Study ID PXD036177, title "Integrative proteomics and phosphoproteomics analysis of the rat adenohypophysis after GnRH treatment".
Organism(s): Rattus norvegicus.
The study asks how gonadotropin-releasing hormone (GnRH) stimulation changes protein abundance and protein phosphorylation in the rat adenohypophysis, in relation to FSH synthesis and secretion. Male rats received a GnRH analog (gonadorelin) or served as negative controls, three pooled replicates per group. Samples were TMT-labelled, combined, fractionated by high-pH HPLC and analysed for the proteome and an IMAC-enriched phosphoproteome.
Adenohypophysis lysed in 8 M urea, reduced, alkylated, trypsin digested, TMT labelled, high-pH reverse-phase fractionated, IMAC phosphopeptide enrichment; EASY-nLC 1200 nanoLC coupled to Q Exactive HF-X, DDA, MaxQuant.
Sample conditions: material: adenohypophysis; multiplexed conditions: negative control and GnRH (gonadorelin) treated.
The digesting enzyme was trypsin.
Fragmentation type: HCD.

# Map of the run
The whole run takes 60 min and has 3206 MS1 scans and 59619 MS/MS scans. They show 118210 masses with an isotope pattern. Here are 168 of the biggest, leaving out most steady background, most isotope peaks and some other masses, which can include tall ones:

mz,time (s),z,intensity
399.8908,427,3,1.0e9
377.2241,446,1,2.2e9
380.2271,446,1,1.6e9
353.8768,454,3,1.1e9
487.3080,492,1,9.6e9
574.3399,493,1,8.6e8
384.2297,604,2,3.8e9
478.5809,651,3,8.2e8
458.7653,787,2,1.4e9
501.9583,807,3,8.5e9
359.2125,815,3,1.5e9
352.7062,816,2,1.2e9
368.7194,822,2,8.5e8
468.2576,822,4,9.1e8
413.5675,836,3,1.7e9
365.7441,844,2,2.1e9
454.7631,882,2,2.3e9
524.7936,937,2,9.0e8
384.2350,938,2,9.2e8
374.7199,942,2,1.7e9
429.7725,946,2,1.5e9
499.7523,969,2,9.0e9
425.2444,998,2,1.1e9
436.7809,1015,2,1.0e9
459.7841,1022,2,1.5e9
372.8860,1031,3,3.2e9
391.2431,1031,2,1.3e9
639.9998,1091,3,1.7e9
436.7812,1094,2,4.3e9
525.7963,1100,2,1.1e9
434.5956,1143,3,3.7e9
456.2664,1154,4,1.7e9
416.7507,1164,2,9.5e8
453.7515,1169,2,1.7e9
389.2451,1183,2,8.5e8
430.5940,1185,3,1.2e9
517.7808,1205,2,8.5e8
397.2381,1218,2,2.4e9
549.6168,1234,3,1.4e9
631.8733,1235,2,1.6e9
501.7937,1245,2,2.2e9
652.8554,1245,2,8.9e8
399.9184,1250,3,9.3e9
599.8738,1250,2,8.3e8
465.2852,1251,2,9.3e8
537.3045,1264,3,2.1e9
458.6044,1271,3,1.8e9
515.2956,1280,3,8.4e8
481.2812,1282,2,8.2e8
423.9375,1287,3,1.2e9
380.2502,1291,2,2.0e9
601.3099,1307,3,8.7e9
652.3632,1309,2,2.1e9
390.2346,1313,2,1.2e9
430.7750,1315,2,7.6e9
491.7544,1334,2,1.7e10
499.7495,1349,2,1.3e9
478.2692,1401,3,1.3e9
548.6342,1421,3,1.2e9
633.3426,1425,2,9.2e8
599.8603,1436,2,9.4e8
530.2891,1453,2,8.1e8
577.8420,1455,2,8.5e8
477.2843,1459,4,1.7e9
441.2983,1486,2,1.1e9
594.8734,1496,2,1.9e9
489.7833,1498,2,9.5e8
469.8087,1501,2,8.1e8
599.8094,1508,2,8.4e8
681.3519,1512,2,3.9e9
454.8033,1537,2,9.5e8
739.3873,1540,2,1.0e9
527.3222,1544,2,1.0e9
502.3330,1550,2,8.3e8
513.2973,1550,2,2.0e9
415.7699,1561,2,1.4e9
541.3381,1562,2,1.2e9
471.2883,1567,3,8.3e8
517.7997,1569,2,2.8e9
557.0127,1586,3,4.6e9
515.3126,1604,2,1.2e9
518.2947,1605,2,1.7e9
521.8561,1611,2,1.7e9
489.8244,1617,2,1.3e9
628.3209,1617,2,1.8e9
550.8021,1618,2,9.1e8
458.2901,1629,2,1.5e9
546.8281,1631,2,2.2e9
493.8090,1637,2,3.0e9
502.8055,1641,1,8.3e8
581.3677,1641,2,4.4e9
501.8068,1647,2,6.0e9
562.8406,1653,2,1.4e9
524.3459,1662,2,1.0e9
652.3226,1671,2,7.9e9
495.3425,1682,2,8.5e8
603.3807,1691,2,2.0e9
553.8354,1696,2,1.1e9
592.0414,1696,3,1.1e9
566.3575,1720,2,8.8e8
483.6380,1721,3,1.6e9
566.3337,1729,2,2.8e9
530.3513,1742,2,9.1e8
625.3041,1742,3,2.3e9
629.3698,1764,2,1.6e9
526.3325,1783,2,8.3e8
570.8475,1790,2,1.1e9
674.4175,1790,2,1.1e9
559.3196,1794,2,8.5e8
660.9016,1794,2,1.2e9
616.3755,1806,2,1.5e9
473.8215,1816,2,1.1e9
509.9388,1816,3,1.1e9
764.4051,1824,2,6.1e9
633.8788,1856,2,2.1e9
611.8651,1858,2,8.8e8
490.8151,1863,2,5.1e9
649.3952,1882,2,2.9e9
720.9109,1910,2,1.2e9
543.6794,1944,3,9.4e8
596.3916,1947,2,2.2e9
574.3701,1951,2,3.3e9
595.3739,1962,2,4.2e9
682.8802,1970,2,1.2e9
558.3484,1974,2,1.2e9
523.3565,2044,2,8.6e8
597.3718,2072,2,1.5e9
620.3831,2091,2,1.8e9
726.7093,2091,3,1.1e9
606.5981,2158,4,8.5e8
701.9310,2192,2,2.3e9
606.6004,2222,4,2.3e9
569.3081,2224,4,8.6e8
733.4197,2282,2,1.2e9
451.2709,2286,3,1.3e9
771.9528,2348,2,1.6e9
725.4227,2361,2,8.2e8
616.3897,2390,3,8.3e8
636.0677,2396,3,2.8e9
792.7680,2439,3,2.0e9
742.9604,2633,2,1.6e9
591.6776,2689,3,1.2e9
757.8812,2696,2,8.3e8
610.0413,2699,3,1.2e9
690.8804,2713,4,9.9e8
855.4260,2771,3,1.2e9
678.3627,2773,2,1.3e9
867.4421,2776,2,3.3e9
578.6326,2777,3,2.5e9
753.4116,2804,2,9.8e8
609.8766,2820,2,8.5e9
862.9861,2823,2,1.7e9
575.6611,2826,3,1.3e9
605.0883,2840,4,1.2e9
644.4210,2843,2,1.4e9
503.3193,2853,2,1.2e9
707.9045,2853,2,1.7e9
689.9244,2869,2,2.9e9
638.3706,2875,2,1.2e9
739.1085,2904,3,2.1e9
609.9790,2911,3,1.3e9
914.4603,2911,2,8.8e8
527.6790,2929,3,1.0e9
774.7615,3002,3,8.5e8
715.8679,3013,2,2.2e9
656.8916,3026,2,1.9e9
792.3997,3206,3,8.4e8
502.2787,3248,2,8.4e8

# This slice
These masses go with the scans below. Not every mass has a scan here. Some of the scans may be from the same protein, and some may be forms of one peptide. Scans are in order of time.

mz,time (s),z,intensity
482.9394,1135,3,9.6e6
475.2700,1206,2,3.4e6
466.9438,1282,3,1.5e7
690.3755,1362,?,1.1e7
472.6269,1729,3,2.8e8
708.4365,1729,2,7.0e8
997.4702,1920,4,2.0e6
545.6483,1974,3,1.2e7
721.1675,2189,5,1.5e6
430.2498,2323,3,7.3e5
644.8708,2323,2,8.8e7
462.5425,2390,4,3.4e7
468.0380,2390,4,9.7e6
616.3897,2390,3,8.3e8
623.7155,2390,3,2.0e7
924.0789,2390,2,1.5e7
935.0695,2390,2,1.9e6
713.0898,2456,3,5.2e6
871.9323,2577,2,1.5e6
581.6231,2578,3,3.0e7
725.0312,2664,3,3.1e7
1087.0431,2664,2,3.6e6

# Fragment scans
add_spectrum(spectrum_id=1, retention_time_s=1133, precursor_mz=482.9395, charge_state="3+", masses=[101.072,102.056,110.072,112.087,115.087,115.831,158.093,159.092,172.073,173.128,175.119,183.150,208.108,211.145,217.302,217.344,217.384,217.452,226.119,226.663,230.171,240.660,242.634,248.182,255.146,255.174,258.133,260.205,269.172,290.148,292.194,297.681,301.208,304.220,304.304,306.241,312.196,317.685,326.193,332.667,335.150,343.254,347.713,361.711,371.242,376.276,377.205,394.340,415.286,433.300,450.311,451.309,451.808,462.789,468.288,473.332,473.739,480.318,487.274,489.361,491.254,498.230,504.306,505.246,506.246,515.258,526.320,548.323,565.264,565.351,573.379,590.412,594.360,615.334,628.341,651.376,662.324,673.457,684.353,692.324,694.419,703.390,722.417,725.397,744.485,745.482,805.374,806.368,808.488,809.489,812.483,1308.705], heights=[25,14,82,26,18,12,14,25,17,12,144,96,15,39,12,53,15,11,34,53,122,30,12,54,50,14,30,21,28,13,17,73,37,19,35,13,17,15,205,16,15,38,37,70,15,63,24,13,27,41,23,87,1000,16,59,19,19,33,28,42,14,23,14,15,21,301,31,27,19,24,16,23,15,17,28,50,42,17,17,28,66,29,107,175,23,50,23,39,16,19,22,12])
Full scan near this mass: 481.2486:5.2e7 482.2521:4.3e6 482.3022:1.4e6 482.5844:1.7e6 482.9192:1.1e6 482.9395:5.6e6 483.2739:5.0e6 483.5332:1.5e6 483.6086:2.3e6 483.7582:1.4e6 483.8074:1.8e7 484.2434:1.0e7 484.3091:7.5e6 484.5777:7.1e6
Annotation: y1 at 175.119, y2 at 290.148, y4 at 515.258, y4^2 at 258.133, y5 at 628.341, y6 at 725.397, b1 at 343.254, b2 at 480.318, b2^2 at 240.660, b3^2 at 269.172, b4 at 594.360, b4^2 at 297.681, b5 at 651.376, b5^2 at 326.193, b6 at 722.417, b6^2 at 361.711, y1-NH3 at 158.093, y4-NH3 at 498.230, a6 at 694.419, internal-GGG at 172.073, internal-GAP at 226.119, immonium Q at 101.072, immonium H at 110.072, immonium R-NH3 at 112.087, cleaved tag at 230.171
Candidate: [TMT6plex]-LHGGGAPLPQDR (99%)

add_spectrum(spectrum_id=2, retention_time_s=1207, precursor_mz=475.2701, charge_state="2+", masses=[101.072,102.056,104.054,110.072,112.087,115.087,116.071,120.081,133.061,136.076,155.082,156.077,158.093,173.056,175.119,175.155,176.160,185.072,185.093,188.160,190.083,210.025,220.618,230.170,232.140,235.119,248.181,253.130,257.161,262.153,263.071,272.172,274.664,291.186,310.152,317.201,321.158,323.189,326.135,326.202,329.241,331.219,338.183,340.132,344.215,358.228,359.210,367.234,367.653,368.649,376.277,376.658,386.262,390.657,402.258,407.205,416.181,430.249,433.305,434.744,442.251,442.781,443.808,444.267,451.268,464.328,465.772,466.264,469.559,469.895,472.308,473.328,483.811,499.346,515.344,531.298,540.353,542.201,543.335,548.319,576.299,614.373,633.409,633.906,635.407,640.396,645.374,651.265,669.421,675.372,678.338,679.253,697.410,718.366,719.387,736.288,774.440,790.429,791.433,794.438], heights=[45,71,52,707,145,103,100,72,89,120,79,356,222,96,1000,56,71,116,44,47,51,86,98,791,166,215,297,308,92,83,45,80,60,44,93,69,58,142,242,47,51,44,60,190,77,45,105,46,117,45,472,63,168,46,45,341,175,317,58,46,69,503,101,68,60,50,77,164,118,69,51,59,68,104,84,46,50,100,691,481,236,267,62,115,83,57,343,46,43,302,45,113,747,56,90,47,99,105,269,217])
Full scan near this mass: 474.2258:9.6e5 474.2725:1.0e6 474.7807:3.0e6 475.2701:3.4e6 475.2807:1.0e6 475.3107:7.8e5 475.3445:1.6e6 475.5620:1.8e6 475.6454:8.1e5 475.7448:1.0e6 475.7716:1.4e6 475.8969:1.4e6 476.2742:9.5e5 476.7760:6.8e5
Annotation: y1 at 156.077, y2 at 253.130, y3 at 310.152, y4 at 407.205, b1 at 359.210, b2 at 430.249, b3 at 543.335, b5 at 697.410, y2-H2O at 235.119, a1 at 331.219, a2 at 402.258, a3 at 515.344, prec-H2O^2 at 466.264, immonium E at 102.056, immonium H at 110.072, cleaved tag at 230.170
Candidate: [TMT6plex]-EALPGPH (98%)

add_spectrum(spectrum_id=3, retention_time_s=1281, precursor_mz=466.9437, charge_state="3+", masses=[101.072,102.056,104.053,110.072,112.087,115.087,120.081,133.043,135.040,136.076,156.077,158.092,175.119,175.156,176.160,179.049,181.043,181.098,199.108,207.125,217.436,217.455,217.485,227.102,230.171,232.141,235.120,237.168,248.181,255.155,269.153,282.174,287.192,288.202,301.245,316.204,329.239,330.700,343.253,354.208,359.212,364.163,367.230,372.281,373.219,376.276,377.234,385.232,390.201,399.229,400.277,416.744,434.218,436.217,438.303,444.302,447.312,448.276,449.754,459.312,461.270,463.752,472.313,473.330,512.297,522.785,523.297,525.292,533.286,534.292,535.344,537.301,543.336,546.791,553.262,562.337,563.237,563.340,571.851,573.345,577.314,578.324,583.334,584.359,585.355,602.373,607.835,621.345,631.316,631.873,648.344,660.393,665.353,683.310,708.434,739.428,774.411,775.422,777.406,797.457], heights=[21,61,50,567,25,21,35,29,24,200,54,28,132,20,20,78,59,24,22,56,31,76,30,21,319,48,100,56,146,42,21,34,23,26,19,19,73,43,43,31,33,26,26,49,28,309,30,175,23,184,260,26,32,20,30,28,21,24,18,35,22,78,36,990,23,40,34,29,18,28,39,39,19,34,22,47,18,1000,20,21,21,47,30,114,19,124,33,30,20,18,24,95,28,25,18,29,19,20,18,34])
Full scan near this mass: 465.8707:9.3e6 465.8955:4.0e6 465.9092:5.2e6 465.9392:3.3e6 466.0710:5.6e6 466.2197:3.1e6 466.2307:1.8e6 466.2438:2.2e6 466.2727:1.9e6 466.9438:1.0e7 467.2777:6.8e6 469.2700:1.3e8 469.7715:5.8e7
Annotation: y1 at 376.276, y2 at 473.330, y2^2 at 237.168, y3 at 602.373, y4 at 739.428, b1 at 287.192, b2 at 400.277, b3 at 563.340, b4 at 660.393, b5 at 797.457, b5^2 at 399.229, b6^2 at 463.752, y3-H2O at 584.359, a2 at 372.281, a3 at 535.344, prec-NH3^3 at 461.270, internal-EP-CO at 199.108, internal-PH-CO at 207.125, internal-EP at 227.102, internal-PH at 235.120, internal-PHE at 364.163, immonium E at 102.056, immonium H at 110.072, immonium Y at 136.076, cleaved tag at 230.171
Candidate: [TMT6plex]-GIYPHEPK[TMT6plex] (99%)

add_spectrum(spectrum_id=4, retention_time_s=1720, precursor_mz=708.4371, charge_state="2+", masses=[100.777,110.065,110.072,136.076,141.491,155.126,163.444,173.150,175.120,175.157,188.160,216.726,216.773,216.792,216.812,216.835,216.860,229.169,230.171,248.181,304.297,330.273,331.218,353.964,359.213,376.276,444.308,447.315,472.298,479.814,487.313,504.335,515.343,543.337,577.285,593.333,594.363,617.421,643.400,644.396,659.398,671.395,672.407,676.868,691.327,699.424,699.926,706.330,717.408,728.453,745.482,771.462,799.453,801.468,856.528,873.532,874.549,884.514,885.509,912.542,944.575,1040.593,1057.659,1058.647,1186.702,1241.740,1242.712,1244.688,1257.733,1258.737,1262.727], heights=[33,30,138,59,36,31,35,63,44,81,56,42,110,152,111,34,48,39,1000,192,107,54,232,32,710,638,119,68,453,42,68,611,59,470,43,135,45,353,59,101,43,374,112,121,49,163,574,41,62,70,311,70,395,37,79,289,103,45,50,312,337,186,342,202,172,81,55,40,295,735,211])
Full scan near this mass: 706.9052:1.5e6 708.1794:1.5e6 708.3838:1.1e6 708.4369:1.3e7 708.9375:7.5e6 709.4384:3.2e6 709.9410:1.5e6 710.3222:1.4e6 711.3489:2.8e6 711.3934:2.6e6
Annotation: y1 at 376.276, y2 at 504.335, y3 at 617.421, y4 at 745.482, y5 at 873.532, y6 at 944.575, y7 at 1057.659, b1 at 359.213, b2 at 472.298, b3 at 543.337, b4 at 671.395, b5 at 799.453, b6 at 912.542, b7 at 1040.593, y2-NH3 at 487.313, y4-NH3 at 728.453, a1 at 331.218, a2 at 444.308, a3 at 515.343, a4 at 643.400, a5 at 771.462, prec-H2O^2 at 699.424, prec-NH3^2 at 699.926, cleaved tag at 230.171
Candidate: [TMT6plex]-ELAQQIQK[TMT6plex] (99%)

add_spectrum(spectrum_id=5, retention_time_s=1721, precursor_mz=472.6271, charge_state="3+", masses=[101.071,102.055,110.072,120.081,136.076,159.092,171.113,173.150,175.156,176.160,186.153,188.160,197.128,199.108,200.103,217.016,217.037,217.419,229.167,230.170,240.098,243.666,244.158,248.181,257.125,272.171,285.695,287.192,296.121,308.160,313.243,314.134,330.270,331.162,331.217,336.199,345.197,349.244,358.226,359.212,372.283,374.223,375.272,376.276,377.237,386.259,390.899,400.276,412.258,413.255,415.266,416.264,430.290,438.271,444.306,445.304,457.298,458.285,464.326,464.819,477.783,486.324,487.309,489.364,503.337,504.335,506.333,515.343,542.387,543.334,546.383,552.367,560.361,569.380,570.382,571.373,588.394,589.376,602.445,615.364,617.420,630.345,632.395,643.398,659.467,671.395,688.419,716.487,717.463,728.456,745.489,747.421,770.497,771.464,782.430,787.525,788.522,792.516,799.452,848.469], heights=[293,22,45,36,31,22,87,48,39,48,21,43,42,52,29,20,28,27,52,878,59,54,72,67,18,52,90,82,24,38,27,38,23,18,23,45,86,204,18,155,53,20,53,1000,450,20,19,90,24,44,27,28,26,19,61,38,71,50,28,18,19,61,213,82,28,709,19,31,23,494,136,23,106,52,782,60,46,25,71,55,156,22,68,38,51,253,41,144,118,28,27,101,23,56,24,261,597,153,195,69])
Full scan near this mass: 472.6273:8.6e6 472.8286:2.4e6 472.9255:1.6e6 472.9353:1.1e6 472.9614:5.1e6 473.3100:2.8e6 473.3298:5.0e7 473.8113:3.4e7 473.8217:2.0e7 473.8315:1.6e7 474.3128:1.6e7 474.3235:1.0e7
Same neutral mass as scan 4, in a different charge state and at about the same time. Shared peaks include scan 4's b1, b3, b4, b5, y1, y2 and y3.
Annotation: y1 at 376.276, y2 at 504.335, y3 at 617.420, b1 at 359.212, b3 at 543.334, b4 at 671.395, b5 at 799.452, y2-H2O at 486.324, y2-NH3 at 487.309, y2-NH3^2 at 244.158, y4-NH3 at 728.456, b5-NH3 at 782.430, a1 at 331.217, a2 at 444.306, a3 at 515.343, a4 at 643.398, immonium Q at 101.071, immonium E at 102.055, cleaved tag at 230.170
Candidate: [TMT6plex]-ELAQQIQK[TMT6plex] (99%)

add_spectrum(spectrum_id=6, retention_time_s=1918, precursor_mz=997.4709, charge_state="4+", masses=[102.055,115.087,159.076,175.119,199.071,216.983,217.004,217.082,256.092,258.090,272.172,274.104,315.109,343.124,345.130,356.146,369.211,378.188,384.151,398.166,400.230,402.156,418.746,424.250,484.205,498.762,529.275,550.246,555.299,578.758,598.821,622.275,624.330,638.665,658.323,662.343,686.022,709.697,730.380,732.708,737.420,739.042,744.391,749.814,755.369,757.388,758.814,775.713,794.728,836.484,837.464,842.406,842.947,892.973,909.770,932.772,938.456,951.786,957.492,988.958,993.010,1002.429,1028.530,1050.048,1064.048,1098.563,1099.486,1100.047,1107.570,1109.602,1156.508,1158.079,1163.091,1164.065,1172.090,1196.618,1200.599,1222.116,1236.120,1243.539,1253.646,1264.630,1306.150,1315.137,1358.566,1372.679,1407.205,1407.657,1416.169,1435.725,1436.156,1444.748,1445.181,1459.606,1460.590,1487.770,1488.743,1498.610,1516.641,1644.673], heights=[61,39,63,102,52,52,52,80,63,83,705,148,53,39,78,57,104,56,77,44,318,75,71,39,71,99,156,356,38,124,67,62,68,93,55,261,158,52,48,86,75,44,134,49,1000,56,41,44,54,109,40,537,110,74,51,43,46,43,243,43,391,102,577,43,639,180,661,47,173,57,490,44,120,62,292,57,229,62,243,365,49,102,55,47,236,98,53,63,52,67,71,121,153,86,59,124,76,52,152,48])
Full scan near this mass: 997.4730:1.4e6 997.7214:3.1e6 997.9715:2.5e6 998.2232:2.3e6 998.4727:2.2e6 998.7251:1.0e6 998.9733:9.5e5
Annotation: y1 at 175.119, y2 at 272.172, y3 at 400.230, y4 at 529.275, y5 at 658.323, y6 at 755.369, y6^2 at 378.188, y7 at 842.406, y8 at 1002.429, y9 at 1099.486, y9^2 at 550.246, y10 at 1156.508, y10^2 at 578.758, y11 at 1243.539, y11^2 at 622.275, y12 at 1358.566, y13 at 1459.606, y14 at 1516.641, y14^2 at 758.814, y16 at 1644.673, b2 at 424.250, b4 at 624.330, b5 at 737.420, b5^2 at 369.211, b6 at 836.484, b6^2 at 418.746, b7^2 at 498.762, b8 at 1109.602, b8^2 at 555.299, b9 at 1196.618, b9^2 at 598.821, b10 at 1253.646, b12 at 1487.770, b12^2 at 744.391, b15^2 at 892.973, b16^2 at 957.492, b16^3 at 638.665, b17^2 at 993.010, b17^3 at 662.343, b18^2 at 1028.530, b18^3 at 686.022, b19^2 at 1064.048, b19^3 at 709.697, b20^2 at 1107.570, b21^2 at 1172.090, b22^2 at 1200.599, b23^2 at 1236.120, b24^2 at 1264.630, b25^2 at 1315.137, b26^2 at 1372.679, b27^2 at 1416.169, y14-H2O at 1498.610, y14-H2O^2 at 749.814, b20-H2O^2 at 1098.563, b21-H2O^2 at 1163.091, b25-H2O^2 at 1306.150, internal-AS at 159.076, internal-SE-H2O at 199.071, internal-SE at 217.082, internal-SEG-H2O at 256.092, internal-PC[Carbamidomethyl] at 258.090, internal-SEG at 274.104, internal-PEE at 356.146, internal-PEEQ at 484.205, immonium E at 102.055
Candidate: [TMT6plex]-GHAELVC[Carbamidomethyl]LSGPHPVTEAAASEGAGTDSGPC[Carbamidomethyl]SPEEQPR (99%)

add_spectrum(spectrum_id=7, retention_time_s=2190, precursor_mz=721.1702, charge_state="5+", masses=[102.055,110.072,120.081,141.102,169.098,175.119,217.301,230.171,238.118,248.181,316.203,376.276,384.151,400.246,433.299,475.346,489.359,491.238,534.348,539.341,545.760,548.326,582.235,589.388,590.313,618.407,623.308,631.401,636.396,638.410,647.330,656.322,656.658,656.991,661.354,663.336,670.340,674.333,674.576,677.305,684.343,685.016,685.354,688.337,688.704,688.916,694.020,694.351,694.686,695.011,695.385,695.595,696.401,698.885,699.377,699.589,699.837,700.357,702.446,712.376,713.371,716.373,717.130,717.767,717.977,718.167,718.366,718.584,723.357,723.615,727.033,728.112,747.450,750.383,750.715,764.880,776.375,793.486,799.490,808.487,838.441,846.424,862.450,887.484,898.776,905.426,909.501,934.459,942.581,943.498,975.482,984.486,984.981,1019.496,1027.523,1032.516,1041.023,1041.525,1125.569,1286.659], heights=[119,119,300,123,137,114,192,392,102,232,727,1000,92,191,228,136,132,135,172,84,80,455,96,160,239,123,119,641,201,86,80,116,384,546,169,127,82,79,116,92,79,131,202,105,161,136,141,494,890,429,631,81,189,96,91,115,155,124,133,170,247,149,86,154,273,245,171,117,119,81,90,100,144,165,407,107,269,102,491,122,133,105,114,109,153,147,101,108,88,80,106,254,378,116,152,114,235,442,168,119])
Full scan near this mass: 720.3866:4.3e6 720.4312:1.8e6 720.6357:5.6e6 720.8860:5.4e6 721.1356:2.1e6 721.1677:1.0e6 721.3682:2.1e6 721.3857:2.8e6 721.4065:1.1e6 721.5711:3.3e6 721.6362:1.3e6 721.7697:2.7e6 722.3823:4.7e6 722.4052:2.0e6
Annotation: no ion series assigned
Candidate: unidentified

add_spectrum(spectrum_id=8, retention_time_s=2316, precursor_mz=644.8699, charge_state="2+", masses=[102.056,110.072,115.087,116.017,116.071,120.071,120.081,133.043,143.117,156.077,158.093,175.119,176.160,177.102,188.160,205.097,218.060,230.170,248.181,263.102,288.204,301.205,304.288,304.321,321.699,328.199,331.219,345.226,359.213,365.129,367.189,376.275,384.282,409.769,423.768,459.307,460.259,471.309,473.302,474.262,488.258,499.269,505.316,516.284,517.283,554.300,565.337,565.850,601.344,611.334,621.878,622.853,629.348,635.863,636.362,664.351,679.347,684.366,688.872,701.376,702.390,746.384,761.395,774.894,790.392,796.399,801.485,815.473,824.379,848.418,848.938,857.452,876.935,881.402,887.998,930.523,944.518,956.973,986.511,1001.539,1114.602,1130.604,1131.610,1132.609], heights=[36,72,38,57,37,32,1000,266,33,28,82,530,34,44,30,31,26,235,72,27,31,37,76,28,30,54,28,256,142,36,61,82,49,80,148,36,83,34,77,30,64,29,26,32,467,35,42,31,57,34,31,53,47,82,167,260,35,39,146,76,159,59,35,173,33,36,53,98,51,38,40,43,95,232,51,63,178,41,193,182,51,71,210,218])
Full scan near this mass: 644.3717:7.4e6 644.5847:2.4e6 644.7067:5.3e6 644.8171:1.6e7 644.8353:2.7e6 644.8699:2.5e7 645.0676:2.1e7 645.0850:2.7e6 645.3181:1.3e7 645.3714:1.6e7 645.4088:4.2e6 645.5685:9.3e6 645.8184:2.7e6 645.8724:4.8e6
Annotation: y1 at 175.119, y2 at 288.204, y3 at 345.226, y7 at 801.485, y8 at 930.523, b1 at 359.213, b2 at 488.258, b3 at 601.344, b4 at 702.390, b5 at 815.473, b6 at 944.518, b7 at 1001.539, y1-NH3 at 158.093, y3-NH3 at 328.199, a1 at 331.219, a2 at 460.259, prec-H2O^2 at 635.863, prec-NH3^2 at 636.362, immonium E at 102.056, cleaved tag at 230.170
Candidate: [TMT6plex]-EELTLEGIR (99%)

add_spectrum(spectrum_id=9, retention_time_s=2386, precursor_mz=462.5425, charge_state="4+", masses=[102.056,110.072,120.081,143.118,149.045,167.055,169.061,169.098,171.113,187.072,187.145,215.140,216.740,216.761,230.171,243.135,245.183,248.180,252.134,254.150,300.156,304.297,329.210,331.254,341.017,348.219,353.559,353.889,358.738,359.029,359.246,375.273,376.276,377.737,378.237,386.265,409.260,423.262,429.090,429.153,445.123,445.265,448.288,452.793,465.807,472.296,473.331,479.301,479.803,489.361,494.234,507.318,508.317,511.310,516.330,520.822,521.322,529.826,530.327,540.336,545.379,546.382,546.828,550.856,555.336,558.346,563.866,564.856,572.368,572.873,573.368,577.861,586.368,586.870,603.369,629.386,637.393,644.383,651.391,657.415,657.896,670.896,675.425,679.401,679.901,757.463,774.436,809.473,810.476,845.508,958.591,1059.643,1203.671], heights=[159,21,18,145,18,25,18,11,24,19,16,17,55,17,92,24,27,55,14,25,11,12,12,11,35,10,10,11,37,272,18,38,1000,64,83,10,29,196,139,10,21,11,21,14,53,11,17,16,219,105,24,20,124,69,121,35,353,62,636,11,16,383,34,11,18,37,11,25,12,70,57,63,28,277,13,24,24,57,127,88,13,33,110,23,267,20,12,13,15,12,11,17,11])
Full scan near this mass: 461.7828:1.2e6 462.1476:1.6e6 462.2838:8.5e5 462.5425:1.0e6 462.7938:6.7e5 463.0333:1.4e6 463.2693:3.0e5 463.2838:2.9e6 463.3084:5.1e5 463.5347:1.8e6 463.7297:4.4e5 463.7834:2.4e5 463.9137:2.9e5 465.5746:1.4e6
Annotation: y1 at 376.276, y2 at 489.361, y2^2 at 245.183, y3 at 546.382, y4 at 675.425, b2^2 at 358.738, b3 at 845.508, b3^2 at 423.262, b4 at 958.591, b4^2 at 479.803, b5 at 1059.643, b5^2 at 530.327, b6^2 at 586.870, b7^2 at 651.391, b8^2 at 679.901, y1-NH3 at 359.246, y4-H2O at 657.415, y4-H2O^2 at 329.210, b5-H2O^2 at 521.322, b6-H2O^2 at 577.861, b8-H2O^2 at 670.896, internal-GI-CO at 143.118, internal-EG-H2O at 169.061, internal-GI at 171.113, internal-EG at 187.072, internal-LT-CO at 187.145, internal-LT at 215.140, internal-EL at 243.135, internal-LEG at 300.156, immonium E at 102.056, cleaved tag at 230.171
Candidate: [TMT6plex]-K[TMT6plex]EELTLEGIK[TMT6plex] (99%)

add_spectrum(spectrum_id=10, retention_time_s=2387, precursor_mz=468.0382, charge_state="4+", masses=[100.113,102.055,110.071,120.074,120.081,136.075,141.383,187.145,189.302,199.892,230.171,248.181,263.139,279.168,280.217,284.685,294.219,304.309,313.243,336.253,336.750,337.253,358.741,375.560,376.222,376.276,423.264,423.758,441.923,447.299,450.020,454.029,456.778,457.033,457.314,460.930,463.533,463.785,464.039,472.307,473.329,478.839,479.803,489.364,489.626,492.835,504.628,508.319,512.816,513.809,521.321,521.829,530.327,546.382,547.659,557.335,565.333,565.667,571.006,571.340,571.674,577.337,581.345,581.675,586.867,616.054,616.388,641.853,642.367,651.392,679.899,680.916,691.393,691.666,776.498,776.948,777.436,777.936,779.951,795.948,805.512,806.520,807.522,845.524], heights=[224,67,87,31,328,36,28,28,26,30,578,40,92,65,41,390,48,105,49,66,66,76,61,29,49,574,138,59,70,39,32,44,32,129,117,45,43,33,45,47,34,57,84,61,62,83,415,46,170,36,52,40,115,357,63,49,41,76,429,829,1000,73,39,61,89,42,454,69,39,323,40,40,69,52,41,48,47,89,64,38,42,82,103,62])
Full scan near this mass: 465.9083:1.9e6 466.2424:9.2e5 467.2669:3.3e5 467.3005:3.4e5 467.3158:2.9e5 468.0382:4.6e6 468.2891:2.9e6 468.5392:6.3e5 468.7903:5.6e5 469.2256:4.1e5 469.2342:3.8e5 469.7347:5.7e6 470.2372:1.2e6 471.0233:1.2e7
Against scan 9, this peptide measures about 21.98 Da heavier. Recurring here: that scan's b3, b3^2, b4^2, b5^2, b6^2, y1, y2 and y3.
Annotation: y1 at 376.276, y2 at 489.364, y3 at 546.382, y7^2 at 512.816, y8^2 at 577.337, y9^2 at 641.853, b1^2 at 294.219, b2^2 at 358.741, b3 at 845.524, b3^2 at 423.264, b4^2 at 479.803, b5^2 at 530.327, b6^2 at 586.867, b5-H2O^2 at 521.321, prec-H2O^4 at 463.533, prec-NH3^4 at 463.785, immonium E at 102.055, cleaved tag at 230.171, prec-NH3^4+i at 464.039
Candidate: [TMT6plex]-K[TMT6plex]EELTLEGIK[TMT6plex], carrying a sodium ion in place of a proton (+21.982 Da) at an undetermined site (90%)

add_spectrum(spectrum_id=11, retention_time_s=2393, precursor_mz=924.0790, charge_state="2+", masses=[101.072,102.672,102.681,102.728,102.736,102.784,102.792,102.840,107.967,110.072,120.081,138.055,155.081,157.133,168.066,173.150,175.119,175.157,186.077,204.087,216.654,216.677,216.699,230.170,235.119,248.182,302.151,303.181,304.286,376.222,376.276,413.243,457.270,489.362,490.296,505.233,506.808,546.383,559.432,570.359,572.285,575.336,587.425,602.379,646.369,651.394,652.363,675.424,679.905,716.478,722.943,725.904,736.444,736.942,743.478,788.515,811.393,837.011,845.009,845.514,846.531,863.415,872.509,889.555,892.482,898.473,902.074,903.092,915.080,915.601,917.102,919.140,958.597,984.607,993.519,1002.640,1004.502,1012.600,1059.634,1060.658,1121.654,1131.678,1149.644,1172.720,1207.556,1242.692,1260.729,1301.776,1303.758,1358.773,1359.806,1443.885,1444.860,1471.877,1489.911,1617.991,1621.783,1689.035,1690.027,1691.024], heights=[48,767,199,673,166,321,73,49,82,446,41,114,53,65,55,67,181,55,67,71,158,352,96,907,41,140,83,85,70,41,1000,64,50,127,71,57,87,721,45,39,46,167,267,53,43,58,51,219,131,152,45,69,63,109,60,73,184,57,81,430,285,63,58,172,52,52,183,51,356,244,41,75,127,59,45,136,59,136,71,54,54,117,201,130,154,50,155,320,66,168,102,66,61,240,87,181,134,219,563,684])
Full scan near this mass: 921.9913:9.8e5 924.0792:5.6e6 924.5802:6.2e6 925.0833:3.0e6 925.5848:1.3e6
Same neutral mass as scan 9, in a different charge state and at about the same time. Shared peaks include scan 9's b4, b5, b7^2, b8^2, y1, y2, y3 and y4.
Annotation: y1 at 376.276, y2 at 489.362, y3 at 546.383, y4 at 675.424, y5 at 788.515, y6 at 889.555, y7 at 1002.640, y8 at 1131.678, y9 at 1260.729, b1 at 587.425, b2 at 716.478, b3 at 845.514, b4 at 958.597, b5 at 1059.634, b6 at 1172.720, b7 at 1301.776, b7^2 at 651.394, b8 at 1358.773, b8^2 at 679.905, b9 at 1471.877, b9^2 at 736.444, y9-H2O at 1242.692, a1 at 559.432, a9 at 1443.885, prec-H2O^2 at 915.080, internal-LEGI at 413.243, internal-ELTL at 457.270, cleaved tag at 230.170, b9^2+i at 736.942
Candidate: [TMT6plex]-K[TMT6plex]EELTLEGIK[TMT6plex] (99%)

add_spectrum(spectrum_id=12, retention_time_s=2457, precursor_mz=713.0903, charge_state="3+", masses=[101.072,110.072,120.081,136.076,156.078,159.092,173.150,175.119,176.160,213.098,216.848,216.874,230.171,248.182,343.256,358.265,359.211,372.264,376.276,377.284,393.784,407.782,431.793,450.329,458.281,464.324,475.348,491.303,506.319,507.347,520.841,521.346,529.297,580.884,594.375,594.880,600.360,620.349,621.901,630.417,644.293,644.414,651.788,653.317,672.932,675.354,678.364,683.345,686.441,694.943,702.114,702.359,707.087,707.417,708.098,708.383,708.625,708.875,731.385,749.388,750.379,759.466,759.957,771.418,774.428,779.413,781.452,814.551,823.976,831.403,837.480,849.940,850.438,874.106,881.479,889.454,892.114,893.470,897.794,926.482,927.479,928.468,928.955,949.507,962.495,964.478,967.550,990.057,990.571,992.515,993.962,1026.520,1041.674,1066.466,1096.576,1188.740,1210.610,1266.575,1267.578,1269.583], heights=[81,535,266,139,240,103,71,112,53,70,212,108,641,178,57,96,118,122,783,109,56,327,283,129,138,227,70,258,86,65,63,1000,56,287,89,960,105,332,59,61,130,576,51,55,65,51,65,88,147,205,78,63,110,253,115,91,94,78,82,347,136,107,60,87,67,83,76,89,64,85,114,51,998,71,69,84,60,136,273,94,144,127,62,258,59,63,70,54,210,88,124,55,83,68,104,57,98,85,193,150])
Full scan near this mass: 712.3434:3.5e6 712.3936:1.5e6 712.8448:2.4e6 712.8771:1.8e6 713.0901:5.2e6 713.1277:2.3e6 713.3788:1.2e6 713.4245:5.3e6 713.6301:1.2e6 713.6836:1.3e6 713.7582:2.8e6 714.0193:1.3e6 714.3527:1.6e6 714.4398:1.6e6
Annotation: y1 at 376.276, y2 at 491.303, y3 at 620.349, y4 at 749.388, y5 at 850.438, y6 at 949.507, y7 at 1096.576, y8 at 1210.610, b3^2 at 372.264, b4 at 814.551, b4^2 at 407.782, b5^2 at 464.324, b6 at 1041.674, b6^2 at 521.346, b7 at 1188.740, b7^2 at 594.880, b8^2 at 644.414, b9^2 at 694.943, b10^2 at 759.466, b11^2 at 823.976, y1-H2O at 358.265, y4-H2O at 731.385, prec-H2O^3 at 707.087, prec-NH3^3 at 707.417, immonium F at 120.081, cleaved tag at 230.171
Candidate: [TMT6plex]-K[TMT6plex]GVAINFVTEEDK[TMT6plex] (99%)

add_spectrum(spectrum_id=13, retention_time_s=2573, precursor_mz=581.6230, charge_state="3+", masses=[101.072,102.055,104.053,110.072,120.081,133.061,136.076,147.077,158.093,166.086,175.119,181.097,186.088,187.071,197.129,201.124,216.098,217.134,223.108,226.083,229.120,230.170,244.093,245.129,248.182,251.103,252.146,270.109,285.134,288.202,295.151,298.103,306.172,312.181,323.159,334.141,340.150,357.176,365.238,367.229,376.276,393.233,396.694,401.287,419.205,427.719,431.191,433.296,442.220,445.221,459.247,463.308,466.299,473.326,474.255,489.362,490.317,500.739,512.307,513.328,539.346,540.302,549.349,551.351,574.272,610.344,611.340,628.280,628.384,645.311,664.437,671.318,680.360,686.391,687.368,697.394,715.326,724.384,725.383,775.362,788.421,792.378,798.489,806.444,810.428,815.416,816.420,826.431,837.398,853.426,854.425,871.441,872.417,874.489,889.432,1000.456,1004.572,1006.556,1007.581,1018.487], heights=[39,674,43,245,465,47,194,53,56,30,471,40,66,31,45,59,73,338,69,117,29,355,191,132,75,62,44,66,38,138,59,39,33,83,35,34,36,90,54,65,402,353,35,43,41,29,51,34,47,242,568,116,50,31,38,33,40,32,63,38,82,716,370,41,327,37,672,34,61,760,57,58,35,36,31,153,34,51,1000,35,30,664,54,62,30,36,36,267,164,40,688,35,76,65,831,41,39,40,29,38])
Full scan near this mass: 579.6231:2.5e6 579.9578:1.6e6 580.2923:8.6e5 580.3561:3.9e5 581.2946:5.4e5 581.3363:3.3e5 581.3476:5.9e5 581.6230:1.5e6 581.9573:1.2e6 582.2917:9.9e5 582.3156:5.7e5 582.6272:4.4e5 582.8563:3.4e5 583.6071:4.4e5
Annotation: y1 at 175.119, y2 at 312.181, y3 at 459.247, y4 at 574.272, y5 at 645.311, y5^2 at 323.159, y6 at 792.378, y6^2 at 396.694, y7 at 889.432, y7^2 at 445.221, b1 at 393.233, b2 at 540.302, b3 at 611.340, b4 at 725.383, b5 at 854.425, y1-NH3 at 158.093, y2-NH3 at 295.151, y3-NH3 at 442.220, y5-NH3 at 628.280, y8-H2O at 1000.456, y8-H2O^2 at 500.739, b5-NH3 at 837.398, a1 at 365.238, a2 at 512.307, a5 at 826.431, internal-AN at 186.088, internal-AD at 187.071, internal-NE-CO at 216.098, internal-PF-CO at 217.134, internal-NE-H2O at 226.083, internal-NE at 244.093, internal-PF at 245.129, internal-FH at 285.134, internal-FAD at 334.141, internal-PFAD at 431.191, internal-PFADFH at 715.326, immonium E at 102.055, immonium H at 110.072, immonium F at 120.081, immonium Y at 136.076, cleaved tag at 230.170
Candidate: [TMT6plex]-YFANEPFADFHR (99%)

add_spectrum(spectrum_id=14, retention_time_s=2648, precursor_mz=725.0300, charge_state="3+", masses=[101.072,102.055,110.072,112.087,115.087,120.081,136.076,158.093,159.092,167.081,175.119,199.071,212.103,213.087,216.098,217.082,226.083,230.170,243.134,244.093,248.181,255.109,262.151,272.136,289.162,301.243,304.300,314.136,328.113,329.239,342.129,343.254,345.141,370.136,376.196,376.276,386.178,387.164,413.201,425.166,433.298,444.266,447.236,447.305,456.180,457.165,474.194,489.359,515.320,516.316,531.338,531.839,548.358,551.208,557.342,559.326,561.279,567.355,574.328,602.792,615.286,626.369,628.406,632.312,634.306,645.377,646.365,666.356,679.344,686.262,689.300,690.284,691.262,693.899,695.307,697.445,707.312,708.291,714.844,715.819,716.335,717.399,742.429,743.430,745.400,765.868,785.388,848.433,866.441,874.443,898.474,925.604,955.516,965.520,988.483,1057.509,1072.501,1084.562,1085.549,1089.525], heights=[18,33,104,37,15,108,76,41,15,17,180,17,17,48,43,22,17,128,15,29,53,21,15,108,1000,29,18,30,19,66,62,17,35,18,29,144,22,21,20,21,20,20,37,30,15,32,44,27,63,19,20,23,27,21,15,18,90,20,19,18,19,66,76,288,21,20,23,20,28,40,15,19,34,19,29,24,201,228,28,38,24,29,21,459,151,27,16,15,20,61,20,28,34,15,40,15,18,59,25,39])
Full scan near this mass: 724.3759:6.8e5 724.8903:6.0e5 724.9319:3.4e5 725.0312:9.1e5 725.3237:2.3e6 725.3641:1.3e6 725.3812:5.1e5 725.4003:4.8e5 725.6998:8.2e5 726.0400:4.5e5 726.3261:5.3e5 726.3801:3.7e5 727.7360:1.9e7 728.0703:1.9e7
Annotation: y1 at 175.119, y2 at 262.151, y3 at 376.196, y4 at 447.236, y5 at 561.279, y6 at 632.312, y7 at 745.400, y8 at 874.443, y9 at 988.483, y10 at 1089.525, y13^2 at 715.819, b1 at 329.239, b2 at 515.320, b3 at 628.406, b4 at 743.430, b6 at 955.516, b7 at 1084.562, y1-NH3 at 158.093, y5-H2O^2 at 272.136, y6-NH3 at 615.286, y10-NH3 at 1072.501, y13-NH3^2 at 707.312, a1 at 301.243, internal-DPN[Deamidated] at 328.113, internal-PN[Deamidated]E at 342.129, internal-ETN at 345.141, internal-NANS at 387.164, internal-PN[Deamidated]ETNE at 686.262, immonium E at 102.055, immonium R-NH3 at 112.087, immonium W at 159.092, cleaved tag at 230.170
Candidate: [TMT6plex]-VWLDPN[Deamidated]ETNEIANANSR (95%)

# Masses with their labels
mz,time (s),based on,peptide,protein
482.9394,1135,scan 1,[TMT6plex]-LHGGGAPLPQDR,Sorl1
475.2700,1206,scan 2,[TMT6plex]-EALPGPH,Sorl1
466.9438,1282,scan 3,[TMT6plex]-GIYPHEPK[TMT6plex],Pes1
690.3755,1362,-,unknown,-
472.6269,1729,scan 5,[TMT6plex]-ELAQQIQK[TMT6plex],Eif4a2
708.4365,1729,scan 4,[TMT6plex]-ELAQQIQK[TMT6plex],Eif4a2
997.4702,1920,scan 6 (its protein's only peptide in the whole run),[TMT6plex]-GHAELVC[Carbamidomethyl]LSGPHPVTEAAASEGAGTDSGPC[Carbamidomethyl]SPEEQPR,Ovca2 (rests on one peptide)
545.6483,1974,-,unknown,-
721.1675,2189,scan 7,unknown,-
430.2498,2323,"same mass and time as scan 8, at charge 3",[TMT6plex]-EELTLEGIR,a variant or close relative of Eif4a2
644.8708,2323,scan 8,[TMT6plex]-EELTLEGIR,a variant or close relative of Eif4a2
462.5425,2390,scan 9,[TMT6plex]-K[TMT6plex]EELTLEGIK[TMT6plex],Eif4a2
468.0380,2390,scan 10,"[TMT6plex]-K[TMT6plex]EELTLEGIK[TMT6plex] plus a sodium ion in place of a proton (+21.982 Da), site not determined",Eif4a2
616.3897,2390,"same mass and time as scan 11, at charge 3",[TMT6plex]-K[TMT6plex]EELTLEGIK[TMT6plex],Eif4a2
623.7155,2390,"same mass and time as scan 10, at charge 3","[TMT6plex]-K[TMT6plex]EELTLEGIK[TMT6plex], carrying a sodium ion in place of a proton (+21.982 Da) at an undetermined site",Eif4a2
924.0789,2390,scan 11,[TMT6plex]-K[TMT6plex]EELTLEGIK[TMT6plex],Eif4a2
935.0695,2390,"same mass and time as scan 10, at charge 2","[TMT6plex]-K[TMT6plex]EELTLEGIK[TMT6plex], carrying a sodium ion in place of a proton (+21.982 Da) at an undetermined site",Eif4a2
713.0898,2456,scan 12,[TMT6plex]-K[TMT6plex]GVAINFVTEEDK[TMT6plex],Eif4a2
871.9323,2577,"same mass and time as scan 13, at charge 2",[TMT6plex]-YFANEPFADFHR,Sorl1
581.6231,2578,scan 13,[TMT6plex]-YFANEPFADFHR,Sorl1
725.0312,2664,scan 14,[TMT6plex]-VWLDPN[Deamidated]ETNEIANANSR,Rpl19
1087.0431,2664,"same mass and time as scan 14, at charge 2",[TMT6plex]-VWLDPN[Deamidated]ETNEIANANSR,Rpl19

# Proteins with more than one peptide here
- Scans 1, 2 and 13: 3 peptides of Sortilin-related receptor (Sorl1, P0DSP1). These scans cover residues 35-46, 405-416 and 532-538 of its 2215 residues.
- Scans 4, 5, 8, 9, 10, 11 and 12: 4 peptides of Eukaryotic initiation factor 4A-II (Eif4a2, Q5RKI1) or of its close relatives.